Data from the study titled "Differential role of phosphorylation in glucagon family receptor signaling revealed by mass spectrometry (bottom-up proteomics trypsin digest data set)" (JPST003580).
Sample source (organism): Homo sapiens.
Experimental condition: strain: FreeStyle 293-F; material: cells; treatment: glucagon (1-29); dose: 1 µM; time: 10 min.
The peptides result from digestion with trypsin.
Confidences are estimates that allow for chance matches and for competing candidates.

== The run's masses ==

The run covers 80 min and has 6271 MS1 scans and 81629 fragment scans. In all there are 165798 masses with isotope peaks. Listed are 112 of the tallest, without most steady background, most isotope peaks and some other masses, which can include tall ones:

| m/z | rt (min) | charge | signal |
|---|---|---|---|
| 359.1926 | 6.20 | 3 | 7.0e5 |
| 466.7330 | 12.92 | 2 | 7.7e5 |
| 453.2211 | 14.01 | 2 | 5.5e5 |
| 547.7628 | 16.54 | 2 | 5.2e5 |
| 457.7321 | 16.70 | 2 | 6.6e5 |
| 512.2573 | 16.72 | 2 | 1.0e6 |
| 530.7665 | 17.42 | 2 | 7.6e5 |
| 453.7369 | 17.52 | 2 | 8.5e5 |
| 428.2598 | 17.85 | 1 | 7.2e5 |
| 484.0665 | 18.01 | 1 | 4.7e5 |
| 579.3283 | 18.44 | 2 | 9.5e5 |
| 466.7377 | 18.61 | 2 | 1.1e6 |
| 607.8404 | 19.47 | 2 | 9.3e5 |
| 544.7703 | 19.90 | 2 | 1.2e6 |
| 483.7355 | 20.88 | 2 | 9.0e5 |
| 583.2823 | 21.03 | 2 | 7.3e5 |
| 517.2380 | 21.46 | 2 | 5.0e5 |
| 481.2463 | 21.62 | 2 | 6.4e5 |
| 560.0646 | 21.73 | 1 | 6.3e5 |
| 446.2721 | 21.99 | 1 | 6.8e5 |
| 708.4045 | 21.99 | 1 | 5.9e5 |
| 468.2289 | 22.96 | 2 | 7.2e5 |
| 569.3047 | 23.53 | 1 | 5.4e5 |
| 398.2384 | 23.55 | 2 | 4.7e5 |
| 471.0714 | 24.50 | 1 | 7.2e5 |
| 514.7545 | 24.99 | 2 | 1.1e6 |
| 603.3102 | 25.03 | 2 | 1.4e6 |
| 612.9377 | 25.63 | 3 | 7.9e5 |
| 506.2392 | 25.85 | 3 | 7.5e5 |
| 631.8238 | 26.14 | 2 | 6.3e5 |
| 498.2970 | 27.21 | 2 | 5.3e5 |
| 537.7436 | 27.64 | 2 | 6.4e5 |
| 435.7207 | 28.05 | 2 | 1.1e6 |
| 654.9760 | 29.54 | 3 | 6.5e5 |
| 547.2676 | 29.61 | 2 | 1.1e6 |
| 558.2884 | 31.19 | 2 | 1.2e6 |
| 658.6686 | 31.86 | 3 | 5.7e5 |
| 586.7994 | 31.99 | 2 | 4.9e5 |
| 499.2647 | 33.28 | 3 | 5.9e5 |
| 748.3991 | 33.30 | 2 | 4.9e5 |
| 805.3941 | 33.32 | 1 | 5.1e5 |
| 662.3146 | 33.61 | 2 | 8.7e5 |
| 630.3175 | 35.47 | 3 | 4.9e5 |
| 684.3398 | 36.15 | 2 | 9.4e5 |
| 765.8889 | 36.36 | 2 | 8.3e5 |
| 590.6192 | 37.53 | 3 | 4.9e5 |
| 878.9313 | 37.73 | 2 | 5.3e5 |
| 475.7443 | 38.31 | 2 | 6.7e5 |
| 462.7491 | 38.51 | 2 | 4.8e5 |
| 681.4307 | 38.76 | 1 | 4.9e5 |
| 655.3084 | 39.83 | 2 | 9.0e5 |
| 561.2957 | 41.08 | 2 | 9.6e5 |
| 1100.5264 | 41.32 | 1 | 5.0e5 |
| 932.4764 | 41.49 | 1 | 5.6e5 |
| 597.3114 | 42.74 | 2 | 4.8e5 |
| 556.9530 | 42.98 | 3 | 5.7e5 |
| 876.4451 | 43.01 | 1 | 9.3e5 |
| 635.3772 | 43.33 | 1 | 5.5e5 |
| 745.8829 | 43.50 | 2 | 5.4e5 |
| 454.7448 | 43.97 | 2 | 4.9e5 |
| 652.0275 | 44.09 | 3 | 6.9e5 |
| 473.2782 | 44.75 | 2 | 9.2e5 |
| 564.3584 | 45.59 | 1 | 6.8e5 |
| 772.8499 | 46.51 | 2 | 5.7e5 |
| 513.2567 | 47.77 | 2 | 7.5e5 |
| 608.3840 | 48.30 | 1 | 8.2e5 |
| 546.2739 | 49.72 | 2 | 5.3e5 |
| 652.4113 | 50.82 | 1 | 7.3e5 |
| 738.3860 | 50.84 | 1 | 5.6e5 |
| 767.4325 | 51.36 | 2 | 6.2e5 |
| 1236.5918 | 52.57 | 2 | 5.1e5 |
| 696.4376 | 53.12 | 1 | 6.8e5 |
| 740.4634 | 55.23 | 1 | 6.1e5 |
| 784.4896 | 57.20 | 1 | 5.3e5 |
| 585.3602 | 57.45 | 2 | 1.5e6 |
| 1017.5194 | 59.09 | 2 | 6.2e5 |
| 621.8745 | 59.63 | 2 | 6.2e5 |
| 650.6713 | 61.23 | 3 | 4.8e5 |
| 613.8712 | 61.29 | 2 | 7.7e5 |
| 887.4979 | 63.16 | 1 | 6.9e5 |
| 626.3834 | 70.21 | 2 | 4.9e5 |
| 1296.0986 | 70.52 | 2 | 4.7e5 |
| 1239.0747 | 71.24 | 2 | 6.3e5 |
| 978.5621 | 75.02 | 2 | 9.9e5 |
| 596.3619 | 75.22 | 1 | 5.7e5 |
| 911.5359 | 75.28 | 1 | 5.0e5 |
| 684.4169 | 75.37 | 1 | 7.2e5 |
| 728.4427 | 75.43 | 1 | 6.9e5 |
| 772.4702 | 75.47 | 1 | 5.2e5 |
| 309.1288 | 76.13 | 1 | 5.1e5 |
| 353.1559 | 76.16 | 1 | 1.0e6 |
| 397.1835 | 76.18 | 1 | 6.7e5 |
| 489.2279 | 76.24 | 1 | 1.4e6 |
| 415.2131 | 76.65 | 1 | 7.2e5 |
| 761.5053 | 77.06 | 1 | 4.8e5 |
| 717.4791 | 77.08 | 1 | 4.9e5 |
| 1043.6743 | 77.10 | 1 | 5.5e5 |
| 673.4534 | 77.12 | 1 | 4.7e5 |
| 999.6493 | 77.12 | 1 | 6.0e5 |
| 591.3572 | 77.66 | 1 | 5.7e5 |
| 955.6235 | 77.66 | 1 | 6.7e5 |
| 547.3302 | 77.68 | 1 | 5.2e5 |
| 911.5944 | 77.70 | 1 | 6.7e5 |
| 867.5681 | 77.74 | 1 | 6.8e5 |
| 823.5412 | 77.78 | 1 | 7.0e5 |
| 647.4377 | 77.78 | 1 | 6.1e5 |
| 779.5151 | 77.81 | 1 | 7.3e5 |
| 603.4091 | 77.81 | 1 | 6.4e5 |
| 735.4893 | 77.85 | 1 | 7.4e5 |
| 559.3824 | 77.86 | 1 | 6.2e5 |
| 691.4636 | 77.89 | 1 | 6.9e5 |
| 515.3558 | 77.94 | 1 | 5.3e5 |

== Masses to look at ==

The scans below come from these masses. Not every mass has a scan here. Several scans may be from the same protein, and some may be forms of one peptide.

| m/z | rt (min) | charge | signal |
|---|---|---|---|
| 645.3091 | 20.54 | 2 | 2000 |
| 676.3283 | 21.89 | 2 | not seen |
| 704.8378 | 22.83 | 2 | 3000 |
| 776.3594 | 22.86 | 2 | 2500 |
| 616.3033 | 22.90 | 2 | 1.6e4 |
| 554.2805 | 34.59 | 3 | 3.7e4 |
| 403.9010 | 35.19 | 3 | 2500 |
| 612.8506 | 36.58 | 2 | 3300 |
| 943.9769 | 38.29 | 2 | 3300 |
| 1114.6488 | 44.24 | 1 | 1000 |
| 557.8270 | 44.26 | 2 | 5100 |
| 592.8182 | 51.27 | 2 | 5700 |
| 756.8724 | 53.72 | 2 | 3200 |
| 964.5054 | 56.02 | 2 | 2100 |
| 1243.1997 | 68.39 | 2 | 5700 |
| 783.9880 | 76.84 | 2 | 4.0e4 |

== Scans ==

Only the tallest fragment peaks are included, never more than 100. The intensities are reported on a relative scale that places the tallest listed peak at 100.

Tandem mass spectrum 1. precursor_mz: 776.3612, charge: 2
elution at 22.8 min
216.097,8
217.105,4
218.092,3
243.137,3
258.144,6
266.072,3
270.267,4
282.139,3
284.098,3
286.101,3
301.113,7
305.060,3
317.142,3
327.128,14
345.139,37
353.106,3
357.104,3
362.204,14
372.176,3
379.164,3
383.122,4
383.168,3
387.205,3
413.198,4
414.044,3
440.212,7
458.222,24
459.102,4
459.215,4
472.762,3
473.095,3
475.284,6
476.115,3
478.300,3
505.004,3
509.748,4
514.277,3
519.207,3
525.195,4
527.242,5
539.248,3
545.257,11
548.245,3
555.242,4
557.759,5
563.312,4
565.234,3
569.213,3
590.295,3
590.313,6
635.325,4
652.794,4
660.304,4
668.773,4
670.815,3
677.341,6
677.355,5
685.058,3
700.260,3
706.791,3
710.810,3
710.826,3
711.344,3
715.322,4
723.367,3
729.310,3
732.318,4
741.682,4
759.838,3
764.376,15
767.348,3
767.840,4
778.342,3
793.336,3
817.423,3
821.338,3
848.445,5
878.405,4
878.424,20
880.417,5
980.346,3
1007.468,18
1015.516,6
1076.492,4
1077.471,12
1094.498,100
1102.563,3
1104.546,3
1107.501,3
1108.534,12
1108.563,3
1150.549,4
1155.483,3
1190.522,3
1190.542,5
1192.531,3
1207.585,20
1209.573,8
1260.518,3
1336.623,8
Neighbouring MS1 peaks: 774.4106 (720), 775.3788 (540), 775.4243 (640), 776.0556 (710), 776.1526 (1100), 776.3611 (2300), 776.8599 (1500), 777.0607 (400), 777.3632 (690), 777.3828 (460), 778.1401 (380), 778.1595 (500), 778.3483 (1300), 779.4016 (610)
Suggested sequence: NTEISENSSDLSQK [confident]
Protein: Ankycorbin (RAI14, Q9P0K7)
What each peak is:
362.204	y3
475.284	y4
590.313	y5
677.341	y6
764.376	y7
878.424	y8
1007.468	y9
1094.498	y10
1207.585	y11
1336.623	y12
216.097	b2
345.139	b3
458.222	b4
545.257	b5
1190.522	b11
258.144	y2-NH3
1076.492	y10-H2O
1077.471	y10-NH3
539.248	y10-NH3²⁺
1190.542	y11-NH3
660.304	y12-NH3²⁺
710.826	y13-NH3²⁺
327.128	b3-H2O
440.212	b4-H2O
527.242	b5-H2O
1260.518	b12-NH3
317.142	a3
767.348	precursor-H2O²⁺
767.840	precursor-NH3²⁺

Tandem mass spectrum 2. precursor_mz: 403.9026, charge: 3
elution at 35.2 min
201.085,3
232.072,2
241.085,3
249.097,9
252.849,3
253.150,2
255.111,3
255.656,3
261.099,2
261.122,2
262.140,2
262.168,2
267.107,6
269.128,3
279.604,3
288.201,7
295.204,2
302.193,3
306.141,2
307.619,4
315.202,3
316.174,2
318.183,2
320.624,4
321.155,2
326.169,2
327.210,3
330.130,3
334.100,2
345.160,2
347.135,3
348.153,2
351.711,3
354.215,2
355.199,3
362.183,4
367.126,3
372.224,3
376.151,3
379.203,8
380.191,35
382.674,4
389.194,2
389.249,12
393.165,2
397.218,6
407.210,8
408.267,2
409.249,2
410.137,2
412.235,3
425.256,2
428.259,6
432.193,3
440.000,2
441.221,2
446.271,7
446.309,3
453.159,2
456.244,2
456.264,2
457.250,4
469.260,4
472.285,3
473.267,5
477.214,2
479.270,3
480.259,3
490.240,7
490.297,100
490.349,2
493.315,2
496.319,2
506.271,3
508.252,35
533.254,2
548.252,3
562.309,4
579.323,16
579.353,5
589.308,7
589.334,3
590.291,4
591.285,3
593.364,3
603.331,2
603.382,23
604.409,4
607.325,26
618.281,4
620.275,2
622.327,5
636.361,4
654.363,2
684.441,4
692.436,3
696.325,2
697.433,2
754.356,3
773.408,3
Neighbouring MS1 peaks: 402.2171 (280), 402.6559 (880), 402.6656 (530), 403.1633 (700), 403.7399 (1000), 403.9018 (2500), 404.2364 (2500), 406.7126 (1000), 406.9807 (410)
Suggested sequence: EHLQVITTLR [confident]
Protein: Ankycorbin (RAI14, Q9P0K7)
What each peak is:
288.201	y2
389.249	y3
490.297	y4
603.382	y5
302.193	y5²⁺
315.202	y8³⁺
267.107	b2
380.191	b3
508.252	b4
607.325	b5
372.224	y3-NH3
472.285	y4-H2O
473.267	y4-NH3
684.441	y6-H2O
249.097	b2-H2O
362.183	b3-H2O
490.240	b4-H2O
589.308	b5-H2O
590.291	b5-NH3
579.323	a5

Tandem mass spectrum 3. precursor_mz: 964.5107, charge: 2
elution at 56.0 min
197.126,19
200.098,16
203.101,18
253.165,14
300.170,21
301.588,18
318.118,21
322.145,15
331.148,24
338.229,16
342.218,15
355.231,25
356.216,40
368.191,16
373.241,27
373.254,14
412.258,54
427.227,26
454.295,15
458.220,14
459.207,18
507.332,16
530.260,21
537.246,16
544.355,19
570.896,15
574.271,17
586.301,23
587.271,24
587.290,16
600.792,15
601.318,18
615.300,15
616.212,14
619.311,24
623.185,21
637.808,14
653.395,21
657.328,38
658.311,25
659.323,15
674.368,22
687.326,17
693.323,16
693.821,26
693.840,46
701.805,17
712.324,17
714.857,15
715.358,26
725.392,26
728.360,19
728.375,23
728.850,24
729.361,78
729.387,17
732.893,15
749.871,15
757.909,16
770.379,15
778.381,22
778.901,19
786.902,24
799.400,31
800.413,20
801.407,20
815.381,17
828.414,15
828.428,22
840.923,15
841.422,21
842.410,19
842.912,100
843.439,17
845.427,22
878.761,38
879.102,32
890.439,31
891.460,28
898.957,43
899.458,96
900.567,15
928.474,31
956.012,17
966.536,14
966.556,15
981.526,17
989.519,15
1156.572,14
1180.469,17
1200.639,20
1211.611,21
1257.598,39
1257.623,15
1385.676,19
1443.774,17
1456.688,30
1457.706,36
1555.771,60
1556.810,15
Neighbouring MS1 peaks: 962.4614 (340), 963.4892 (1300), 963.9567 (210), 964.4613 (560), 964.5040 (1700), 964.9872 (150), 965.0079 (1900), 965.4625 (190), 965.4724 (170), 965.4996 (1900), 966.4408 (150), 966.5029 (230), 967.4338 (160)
Suggested sequence: TALHYAAAQGC(cam)LQAVQIL [confident]
Protein: Ankycorbin (RAI14, Q9P0K7)
What each peak is:
373.241	y3
1200.639	y11
586.301	b5
657.328	b6
728.375	b7
799.400	b8
1257.598	b12
1385.676	b13
693.323	b13²⁺
1456.688	b14
728.850	b14²⁺
1555.771	b15
778.381	b15²⁺
842.410	b16²⁺
898.957	b17²⁺
355.231	y3-H2O
356.216	y3-NH3
890.439	b17-NH3²⁺
956.012	precursor-NH3²⁺
427.227	internal QAVQ
693.821	b13²⁺ M+1

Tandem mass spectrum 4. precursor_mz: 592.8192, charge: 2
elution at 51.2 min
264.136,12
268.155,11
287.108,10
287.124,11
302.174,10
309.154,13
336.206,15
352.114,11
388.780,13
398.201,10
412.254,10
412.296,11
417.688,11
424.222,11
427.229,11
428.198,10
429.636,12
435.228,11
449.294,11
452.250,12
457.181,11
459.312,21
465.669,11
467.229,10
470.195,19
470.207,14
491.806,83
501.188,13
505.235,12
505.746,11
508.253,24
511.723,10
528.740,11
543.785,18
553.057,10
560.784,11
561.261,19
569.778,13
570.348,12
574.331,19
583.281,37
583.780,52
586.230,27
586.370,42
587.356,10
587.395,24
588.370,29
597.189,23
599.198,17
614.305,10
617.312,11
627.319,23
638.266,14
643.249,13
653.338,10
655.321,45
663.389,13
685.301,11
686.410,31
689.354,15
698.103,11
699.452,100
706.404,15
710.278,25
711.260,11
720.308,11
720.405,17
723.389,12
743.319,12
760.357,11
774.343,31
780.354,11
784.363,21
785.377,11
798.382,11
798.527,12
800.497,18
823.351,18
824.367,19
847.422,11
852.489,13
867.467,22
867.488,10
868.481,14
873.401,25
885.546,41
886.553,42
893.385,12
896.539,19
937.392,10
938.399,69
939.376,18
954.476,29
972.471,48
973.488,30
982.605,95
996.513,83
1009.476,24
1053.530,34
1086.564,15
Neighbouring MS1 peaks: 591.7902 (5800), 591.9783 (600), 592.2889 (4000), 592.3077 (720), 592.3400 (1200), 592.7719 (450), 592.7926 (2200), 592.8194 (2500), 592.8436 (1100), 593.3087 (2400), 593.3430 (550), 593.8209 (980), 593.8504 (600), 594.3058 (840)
Suggested sequence: VLVVHDGFEGL [confident]
Protein: ATP-dependent 6-phosphofructokinase, muscle type (PFKM, P08237)
What each peak is:
774.343	y7
873.401	y8
972.471	y9
663.389	b6
720.405	b7
867.467	b8
996.513	b9
1053.530	b10
428.198	y8-H2O²⁺
954.476	y9-H2O

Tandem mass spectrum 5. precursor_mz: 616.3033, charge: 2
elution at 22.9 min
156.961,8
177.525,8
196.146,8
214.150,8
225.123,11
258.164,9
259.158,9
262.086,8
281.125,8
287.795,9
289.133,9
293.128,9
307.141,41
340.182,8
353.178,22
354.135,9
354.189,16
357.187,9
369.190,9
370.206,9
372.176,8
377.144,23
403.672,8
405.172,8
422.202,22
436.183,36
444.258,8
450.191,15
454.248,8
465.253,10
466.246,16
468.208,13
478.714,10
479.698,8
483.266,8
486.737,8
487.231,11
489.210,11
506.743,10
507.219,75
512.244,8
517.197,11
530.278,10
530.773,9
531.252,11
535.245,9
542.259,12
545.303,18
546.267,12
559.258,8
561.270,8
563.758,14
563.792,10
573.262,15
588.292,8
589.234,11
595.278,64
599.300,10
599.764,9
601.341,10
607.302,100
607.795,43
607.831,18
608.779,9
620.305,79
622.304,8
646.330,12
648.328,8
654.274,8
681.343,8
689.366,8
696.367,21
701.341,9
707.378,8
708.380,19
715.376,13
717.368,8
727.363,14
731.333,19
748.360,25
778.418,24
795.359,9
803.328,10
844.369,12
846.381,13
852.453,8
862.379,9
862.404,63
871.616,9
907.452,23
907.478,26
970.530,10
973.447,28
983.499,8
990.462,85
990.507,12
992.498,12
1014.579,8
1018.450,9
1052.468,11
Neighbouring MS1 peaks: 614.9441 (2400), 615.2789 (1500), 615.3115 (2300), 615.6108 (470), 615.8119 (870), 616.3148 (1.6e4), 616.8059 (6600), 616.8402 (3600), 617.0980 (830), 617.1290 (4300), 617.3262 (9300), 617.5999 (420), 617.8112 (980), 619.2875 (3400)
Suggested sequence: QLQNQLAEC(cam)K [confident]
Protein: Ankycorbin (RAI14, Q9P0K7)
What each peak is:
307.141	y2
436.183	y3
507.219	y4
620.305	y5
748.360	y6
862.404	y7
990.462	y8
370.206	b3
289.133	y2-H2O
489.210	y4-H2O
731.333	y6-NH3
225.123	b2-NH3
353.178	b3-NH3
595.278	b5-NH3
707.378	b6-H2O
778.418	b7-H2O
907.452	b8-H2O
607.302	precursor-H2O²⁺
607.795	precursor-NH3²⁺

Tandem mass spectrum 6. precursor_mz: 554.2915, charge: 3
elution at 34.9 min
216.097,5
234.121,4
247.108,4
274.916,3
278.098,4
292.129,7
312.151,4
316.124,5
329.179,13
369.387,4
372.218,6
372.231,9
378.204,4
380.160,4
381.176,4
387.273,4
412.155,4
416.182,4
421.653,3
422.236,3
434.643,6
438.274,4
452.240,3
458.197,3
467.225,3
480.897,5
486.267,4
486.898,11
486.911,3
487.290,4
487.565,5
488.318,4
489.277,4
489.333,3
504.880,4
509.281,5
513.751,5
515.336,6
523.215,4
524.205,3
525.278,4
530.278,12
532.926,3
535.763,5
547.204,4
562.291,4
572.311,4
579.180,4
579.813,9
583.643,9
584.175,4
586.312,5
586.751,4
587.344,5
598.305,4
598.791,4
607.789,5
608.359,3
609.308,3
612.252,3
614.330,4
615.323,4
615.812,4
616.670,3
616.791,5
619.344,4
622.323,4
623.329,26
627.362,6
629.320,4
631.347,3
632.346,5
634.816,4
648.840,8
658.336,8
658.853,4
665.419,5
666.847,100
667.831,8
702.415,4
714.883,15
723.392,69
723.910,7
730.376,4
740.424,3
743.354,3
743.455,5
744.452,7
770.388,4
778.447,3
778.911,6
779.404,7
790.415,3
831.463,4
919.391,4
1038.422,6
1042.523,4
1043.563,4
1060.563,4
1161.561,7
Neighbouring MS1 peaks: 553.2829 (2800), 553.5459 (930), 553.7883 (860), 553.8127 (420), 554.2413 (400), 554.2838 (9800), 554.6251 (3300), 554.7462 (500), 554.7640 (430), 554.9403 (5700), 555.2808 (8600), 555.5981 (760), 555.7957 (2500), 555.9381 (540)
Suggested sequence: SQISSVNSDVEALRR [confident]
Protein: Myosin phosphatase Rho-interacting protein (MPRIP, Q6WCQ1)
What each peak is:
515.336	y4
743.455	y6
372.231	y6²⁺
530.278	y9²⁺
579.813	y10²⁺
623.329	y11²⁺
666.847	y12²⁺
723.392	y13²⁺
525.278	y14³⁺
216.097	b2
329.179	b3
627.362	y5-NH3
1042.523	y9-NH3
614.330	y11-H2O²⁺
658.336	y12-NH3²⁺
714.883	y13-NH3²⁺
778.911	y14-NH3²⁺
312.151	b3-NH3

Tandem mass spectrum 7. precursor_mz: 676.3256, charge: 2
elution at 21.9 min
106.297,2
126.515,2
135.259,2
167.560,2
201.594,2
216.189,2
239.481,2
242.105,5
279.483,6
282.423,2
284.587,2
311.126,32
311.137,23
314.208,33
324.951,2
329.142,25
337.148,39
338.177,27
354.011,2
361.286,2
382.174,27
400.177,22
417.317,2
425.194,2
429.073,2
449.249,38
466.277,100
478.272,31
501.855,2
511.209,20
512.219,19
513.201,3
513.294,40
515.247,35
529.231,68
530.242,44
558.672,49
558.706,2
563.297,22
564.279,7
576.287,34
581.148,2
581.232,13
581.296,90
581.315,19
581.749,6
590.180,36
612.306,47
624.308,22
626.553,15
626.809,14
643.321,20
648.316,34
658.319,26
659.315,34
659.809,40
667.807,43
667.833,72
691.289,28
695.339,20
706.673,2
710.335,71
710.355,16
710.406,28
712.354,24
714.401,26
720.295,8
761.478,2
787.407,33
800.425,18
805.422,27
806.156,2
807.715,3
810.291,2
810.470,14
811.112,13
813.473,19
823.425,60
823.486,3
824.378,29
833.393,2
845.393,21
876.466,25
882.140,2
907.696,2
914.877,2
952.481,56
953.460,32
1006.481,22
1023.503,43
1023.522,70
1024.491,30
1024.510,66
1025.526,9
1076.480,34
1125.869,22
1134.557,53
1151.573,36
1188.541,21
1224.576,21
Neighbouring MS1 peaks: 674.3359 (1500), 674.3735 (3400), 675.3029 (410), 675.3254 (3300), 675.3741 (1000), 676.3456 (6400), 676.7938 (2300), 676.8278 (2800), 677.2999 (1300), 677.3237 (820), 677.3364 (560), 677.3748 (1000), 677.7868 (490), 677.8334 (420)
Suggested sequence: EAQAELEDYRK [confident]
Protein: Ankycorbin (RAI14, Q9P0K7)
What each peak is:
466.277	y3
581.296	y4
710.355	y5
823.425	y6
952.481	y7
1023.503	y8
1151.573	y9
576.287	y9²⁺
329.142	b3
400.177	b4
529.231	b5
449.249	y3-NH3
563.297	y4-H2O
564.279	y4-NH3
805.422	y6-H2O
1006.481	y8-NH3
1134.557	y9-NH3
311.137	b3-H2O
382.174	b4-H2O
511.209	b5-H2O
624.308	b6-H2O
667.807	precursor-NH3²⁺

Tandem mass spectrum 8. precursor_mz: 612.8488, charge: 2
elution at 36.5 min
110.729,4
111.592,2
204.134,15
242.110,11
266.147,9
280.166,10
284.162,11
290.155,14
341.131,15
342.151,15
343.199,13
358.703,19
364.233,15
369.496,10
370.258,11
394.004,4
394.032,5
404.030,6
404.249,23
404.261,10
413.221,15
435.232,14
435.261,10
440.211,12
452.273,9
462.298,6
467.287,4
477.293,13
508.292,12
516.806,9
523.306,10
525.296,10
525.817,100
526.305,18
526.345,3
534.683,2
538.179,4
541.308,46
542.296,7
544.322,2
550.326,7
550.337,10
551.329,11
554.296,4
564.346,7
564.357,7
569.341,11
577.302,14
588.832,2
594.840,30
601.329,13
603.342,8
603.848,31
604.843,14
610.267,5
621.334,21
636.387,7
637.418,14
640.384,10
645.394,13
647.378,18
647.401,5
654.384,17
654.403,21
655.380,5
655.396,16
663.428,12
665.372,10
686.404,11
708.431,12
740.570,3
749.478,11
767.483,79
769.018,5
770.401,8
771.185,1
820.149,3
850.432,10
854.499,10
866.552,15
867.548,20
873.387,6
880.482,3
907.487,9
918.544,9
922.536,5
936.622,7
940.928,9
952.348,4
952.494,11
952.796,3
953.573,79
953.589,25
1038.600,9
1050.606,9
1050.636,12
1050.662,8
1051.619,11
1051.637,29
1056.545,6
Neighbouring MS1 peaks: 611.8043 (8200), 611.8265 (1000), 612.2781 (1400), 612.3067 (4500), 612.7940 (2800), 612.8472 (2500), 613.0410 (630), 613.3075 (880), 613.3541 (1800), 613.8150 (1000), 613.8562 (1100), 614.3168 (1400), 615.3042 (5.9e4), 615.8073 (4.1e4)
Suggested sequence: SSPSVLIHSLGK [confident]
Protein: Ankycorbin (RAI14, Q9P0K7)
What each peak is:
204.134	y2
404.249	y4
541.308	y5
654.384	y6
767.483	y7
866.552	y8
953.573	y9
477.293	y9²⁺
1050.636	y10
525.817	y10²⁺
569.341	y11²⁺
523.306	y5-H2O
636.387	y6-H2O
749.478	y7-H2O
516.806	y10-H2O²⁺
440.211	b5-H2O
603.848	precursor-H2O²⁺
284.162	internal PSV
364.233	internal LIH

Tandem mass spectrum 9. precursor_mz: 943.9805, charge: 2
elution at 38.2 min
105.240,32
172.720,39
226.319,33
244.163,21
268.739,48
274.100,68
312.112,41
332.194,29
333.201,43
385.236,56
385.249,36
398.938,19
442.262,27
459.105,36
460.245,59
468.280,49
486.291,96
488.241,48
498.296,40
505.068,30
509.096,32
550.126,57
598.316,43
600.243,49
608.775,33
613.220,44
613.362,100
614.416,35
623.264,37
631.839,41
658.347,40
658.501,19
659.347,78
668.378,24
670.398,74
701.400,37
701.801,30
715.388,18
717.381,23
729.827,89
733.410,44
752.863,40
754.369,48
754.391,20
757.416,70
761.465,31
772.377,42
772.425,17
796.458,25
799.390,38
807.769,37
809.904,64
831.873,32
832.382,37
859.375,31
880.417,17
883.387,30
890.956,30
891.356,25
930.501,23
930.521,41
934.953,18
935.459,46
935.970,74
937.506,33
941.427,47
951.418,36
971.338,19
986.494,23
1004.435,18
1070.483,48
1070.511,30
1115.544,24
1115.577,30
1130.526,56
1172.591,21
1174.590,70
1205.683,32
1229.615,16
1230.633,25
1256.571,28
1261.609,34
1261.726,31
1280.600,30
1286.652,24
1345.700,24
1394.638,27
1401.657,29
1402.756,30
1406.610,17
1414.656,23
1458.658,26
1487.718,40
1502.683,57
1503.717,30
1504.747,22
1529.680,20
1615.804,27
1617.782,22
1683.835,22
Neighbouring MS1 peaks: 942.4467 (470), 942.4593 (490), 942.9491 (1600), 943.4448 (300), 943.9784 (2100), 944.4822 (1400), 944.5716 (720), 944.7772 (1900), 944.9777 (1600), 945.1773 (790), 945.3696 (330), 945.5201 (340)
Suggested sequence: (cam)-TLLTGDGGGEATGSPLAQGK [likely]
Protein: Myosin phosphatase Rho-interacting protein (MPRIP, Q6WCQ1), if the peptide is right
What each peak is:
332.194	y3
613.362	y6
757.416	y8
1115.577	y12
1172.591	y13
1229.615	y14
1401.657	y16
1502.683	y17
1615.804	y18
385.249	b3
486.291	b4
658.347	b6
772.377	b8
1130.526	b12
1683.835	b18
799.390	y18-H2O²⁺
468.280	b4-H2O
754.369	b8-H2O
1256.571	b14-H2O
244.163	a2
934.953	precursor-H2O²⁺
935.459	precursor-NH3²⁺

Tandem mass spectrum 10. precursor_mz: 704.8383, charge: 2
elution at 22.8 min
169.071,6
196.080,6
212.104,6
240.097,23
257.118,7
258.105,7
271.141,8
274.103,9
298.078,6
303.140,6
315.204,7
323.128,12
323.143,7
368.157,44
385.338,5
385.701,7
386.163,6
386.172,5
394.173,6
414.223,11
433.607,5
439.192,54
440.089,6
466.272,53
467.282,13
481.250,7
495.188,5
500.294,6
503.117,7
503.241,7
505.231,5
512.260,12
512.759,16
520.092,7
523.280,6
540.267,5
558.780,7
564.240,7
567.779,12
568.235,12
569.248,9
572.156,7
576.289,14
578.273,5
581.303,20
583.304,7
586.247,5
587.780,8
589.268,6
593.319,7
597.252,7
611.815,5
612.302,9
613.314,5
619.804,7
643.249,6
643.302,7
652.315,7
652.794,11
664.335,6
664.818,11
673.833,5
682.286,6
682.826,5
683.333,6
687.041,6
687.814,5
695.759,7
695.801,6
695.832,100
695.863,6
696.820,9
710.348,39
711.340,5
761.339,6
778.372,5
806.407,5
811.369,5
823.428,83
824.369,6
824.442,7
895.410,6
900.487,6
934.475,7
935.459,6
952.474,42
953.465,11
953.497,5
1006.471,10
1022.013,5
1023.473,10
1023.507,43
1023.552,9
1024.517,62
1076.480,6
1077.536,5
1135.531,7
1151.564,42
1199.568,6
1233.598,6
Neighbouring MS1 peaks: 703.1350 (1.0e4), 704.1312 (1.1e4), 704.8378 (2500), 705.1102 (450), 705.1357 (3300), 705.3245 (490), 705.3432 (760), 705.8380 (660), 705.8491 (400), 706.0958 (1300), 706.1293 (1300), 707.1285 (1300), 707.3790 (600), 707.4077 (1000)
Against scan 7, this peptide measures about 57.03 Da heavier. Recurring here: that scan's y3, y4, y5, y6, y7, y8, y9 and y9²⁺. Moved by the same mass: scan 7's b3 to 386.163, b5 to 586.247.
Suggested sequence: E(cam)AQAELEDYRK [possible]; (cam)-EAQAELEDYRK [unlikely]
These differ only in where the modification sits.
Protein: Ankycorbin (RAI14, Q9P0K7), if the peptide is right
What each peak is for the leading candidate:
466.272	y3
581.303	y4
710.348	y5
823.428	y6
952.474	y7
1023.507	y8
512.260	y8²⁺
1151.564	y9
576.289	y9²⁺
611.815	y10²⁺
258.105	b2
386.163	b3
586.247	b5
806.407	y6-NH3
934.475	y7-H2O
935.459	y7-NH3
1006.471	y8-NH3
567.779	y9-NH3²⁺
240.097	b2-H2O
368.157	b3-H2O
439.192	b4-H2O
568.235	b5-H2O
695.832	precursor-H2O²⁺
271.141	internal AQA
564.240	internal EDYR

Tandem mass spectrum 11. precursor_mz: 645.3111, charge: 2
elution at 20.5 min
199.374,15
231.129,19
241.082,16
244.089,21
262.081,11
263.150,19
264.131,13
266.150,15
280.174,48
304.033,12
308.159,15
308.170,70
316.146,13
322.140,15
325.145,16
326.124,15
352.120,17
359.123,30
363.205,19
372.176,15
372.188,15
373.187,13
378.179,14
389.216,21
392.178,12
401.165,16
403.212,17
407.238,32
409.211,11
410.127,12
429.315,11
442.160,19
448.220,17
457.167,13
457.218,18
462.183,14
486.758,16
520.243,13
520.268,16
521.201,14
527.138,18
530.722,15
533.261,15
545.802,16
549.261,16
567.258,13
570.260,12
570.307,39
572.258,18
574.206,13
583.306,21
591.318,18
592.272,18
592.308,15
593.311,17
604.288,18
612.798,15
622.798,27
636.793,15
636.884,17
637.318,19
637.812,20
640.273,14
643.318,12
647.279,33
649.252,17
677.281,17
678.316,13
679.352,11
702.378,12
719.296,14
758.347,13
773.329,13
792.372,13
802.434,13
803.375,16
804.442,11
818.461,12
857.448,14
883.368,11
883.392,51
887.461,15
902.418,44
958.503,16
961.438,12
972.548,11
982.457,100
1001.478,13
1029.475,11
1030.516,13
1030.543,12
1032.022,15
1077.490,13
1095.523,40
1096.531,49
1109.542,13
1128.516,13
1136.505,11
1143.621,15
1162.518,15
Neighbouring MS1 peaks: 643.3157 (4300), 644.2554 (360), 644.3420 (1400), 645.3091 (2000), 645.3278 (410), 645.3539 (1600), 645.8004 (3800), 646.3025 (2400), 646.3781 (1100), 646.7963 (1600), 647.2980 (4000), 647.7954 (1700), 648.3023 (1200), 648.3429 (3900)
Suggested sequence: (cam)-HLVYESDQNK [possible]; H(cam)LVYESDQNK [unlikely]
These differ only in where the modification sits.
Protein: Calumenin (CALU, O43852)
What each peak is for the leading candidate:
389.216	y3
883.368	y7
982.457	y8
1095.523	y9
308.170	b2
407.238	b3
570.307	b4
1029.475	b8
572.258	b9²⁺
372.188	y3-NH3
883.392	b7-H2O
280.174	a2
636.793	precursor-NH3²⁺
1096.531	y9 M+1

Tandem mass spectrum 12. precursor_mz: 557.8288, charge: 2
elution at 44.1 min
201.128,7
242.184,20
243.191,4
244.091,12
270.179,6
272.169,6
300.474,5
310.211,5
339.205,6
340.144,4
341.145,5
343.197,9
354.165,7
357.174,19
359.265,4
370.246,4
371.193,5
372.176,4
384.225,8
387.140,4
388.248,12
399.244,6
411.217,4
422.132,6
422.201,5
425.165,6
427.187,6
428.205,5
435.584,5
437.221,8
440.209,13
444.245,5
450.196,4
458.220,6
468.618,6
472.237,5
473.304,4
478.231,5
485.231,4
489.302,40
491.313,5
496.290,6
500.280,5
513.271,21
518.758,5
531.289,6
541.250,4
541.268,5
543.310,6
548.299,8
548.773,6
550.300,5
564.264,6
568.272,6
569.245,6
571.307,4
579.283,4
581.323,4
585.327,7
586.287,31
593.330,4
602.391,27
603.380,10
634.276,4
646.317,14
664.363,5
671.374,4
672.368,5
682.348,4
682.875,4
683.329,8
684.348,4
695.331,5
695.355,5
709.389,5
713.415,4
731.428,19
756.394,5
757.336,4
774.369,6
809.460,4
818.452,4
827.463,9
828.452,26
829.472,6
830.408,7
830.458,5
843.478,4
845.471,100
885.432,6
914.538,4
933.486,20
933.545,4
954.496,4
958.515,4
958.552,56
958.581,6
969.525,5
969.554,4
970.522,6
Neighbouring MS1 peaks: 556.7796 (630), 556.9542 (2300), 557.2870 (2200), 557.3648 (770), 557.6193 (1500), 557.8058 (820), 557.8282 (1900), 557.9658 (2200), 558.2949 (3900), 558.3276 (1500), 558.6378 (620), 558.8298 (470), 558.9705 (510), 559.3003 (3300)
Suggested sequence: (cam)-VLNELTQLK [probable]
Protein: Ankycorbin (RAI14, Q9P0K7)
What each peak is:
388.248	y3
489.302	y4
602.391	y5
731.428	y6
845.471	y7
958.552	y8
270.179	b2
384.225	b3
513.271	b4
370.246	y3-H2O
713.415	y6-H2O
827.463	y7-H2O
828.452	y7-NH3
709.389	b6-H2O
242.184	a2
244.091	internal NE
343.197	internal LTQ
357.174	internal LNE
458.220	internal NELT
472.237	internal ELTQ

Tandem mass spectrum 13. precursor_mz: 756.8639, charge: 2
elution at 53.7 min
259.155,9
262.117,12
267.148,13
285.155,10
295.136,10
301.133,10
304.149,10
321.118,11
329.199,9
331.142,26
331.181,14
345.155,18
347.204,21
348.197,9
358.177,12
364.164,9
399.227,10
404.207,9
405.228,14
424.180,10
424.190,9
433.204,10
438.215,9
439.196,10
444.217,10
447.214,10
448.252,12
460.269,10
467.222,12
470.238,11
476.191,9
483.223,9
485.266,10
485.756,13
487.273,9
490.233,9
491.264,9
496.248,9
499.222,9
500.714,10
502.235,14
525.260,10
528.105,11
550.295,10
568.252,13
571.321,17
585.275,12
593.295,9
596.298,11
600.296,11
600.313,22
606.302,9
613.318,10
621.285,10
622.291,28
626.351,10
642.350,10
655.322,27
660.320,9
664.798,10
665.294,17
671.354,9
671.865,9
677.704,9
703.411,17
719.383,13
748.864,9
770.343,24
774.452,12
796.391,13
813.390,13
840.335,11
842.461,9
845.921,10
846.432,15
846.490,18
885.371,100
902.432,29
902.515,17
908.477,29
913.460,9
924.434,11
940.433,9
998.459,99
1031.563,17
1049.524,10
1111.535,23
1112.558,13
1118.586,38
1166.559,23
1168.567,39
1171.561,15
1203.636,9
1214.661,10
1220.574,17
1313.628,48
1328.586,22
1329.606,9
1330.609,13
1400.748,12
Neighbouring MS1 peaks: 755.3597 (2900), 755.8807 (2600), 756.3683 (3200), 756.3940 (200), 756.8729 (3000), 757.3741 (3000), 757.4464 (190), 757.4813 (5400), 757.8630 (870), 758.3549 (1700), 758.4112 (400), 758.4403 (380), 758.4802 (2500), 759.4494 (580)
Suggested sequence: AIC(cam)GLIDDYSMVR [confident]
Protein: GPN-loop GTPase 3 (GPN3, Q9UHW5)
What each peak is:
405.228	y3
655.322	y5
770.343	y6
885.371	y7
998.459	y8
1111.535	y9
1168.567	y10
1328.586	y11
664.798	y11²⁺
345.155	b3
331.142	internal IC(cam)G

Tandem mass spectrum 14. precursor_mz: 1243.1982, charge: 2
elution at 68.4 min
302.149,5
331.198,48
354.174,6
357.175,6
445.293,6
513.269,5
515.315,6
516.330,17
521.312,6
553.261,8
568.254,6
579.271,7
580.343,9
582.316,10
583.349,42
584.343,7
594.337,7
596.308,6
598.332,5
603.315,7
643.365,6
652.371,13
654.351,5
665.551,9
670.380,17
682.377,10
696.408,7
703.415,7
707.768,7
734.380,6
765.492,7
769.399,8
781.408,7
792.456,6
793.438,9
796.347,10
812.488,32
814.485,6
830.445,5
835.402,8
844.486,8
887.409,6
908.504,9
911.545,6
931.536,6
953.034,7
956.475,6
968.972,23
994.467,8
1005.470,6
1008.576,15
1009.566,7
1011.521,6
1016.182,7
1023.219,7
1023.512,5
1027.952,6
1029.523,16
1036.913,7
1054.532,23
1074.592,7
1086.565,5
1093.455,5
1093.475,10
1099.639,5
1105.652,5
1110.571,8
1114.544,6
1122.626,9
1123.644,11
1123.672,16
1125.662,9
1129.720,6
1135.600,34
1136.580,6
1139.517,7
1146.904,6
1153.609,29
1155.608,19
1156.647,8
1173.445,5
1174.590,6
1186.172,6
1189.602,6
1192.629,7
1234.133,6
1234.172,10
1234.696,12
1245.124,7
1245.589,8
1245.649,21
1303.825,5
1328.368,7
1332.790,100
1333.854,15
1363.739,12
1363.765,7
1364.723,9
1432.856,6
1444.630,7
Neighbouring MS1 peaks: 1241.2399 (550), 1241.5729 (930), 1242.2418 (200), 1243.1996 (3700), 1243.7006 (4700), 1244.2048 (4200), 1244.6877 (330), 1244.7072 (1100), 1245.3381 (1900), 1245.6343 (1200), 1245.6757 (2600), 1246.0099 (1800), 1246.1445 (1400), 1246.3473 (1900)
Suggested sequence: NLLEISGPETVPLPNVPSIALPSK [probable]
Protein: Charged multivesicular body protein 4b (CHMP4B, Q9H444)
What each peak is:
331.198	y3
515.315	y5
812.488	y8
911.545	y9
1332.790	y13
908.504	y18²⁺
1008.576	y20²⁺
1186.172	y23²⁺
583.349	b5
670.380	b6
1054.532	b10
1153.609	b11
1363.739	b13
652.371	b6-H2O
1135.600	b11-H2O
1136.580	b11-NH3
1234.172	precursor-H2O²⁺
1234.696	precursor-NH3²⁺

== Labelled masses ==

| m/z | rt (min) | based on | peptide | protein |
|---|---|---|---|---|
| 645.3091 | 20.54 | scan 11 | (cam)-HLVYESDQNK (site uncertain) | CALU |
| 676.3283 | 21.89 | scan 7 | EAQAELEDYRK | RAI14 |
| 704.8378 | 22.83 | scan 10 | E(cam)AQAELEDYRK (uncertain) | RAI14, if the peptide is right |
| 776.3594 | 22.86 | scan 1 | NTEISENSSDLSQK | RAI14 |
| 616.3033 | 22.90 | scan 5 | QLQNQLAEC(cam)K | RAI14 |
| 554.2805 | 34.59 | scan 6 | SQISSVNSDVEALRR | MPRIP |
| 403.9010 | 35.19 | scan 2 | EHLQVITTLR | RAI14 |
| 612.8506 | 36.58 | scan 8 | SSPSVLIHSLGK | RAI14 |
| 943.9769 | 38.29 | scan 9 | (cam)-TLLTGDGGGEATGSPLAQGK (uncertain) | MPRIP, if the peptide is right |
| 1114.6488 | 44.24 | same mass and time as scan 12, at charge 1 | (cam)-VLNELTQLK | RAI14 |
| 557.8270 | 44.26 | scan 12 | (cam)-VLNELTQLK | RAI14 |
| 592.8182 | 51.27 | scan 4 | VLVVHDGFEGL | PFKM |
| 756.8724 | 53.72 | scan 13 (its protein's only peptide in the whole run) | AIC(cam)GLIDDYSMVR | GPN3 (rests on one peptide) |
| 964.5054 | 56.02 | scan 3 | TALHYAAAQGC(cam)LQAVQIL | RAI14 |
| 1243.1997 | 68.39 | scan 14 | NLLEISGPETVPLPNVPSIALPSK | CHMP4B |
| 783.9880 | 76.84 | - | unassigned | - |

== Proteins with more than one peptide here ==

- Scans 1, 2, 3, 5, 7, 8 and 12: 7 peptides of Ankycorbin (RAI14, Q9P0K7). These scans cover residues 121-138, 411-422, 471-484, 654-664, 709-717, 732-741 and 927-936 of its 980 residues. Scan 10 may belong here too.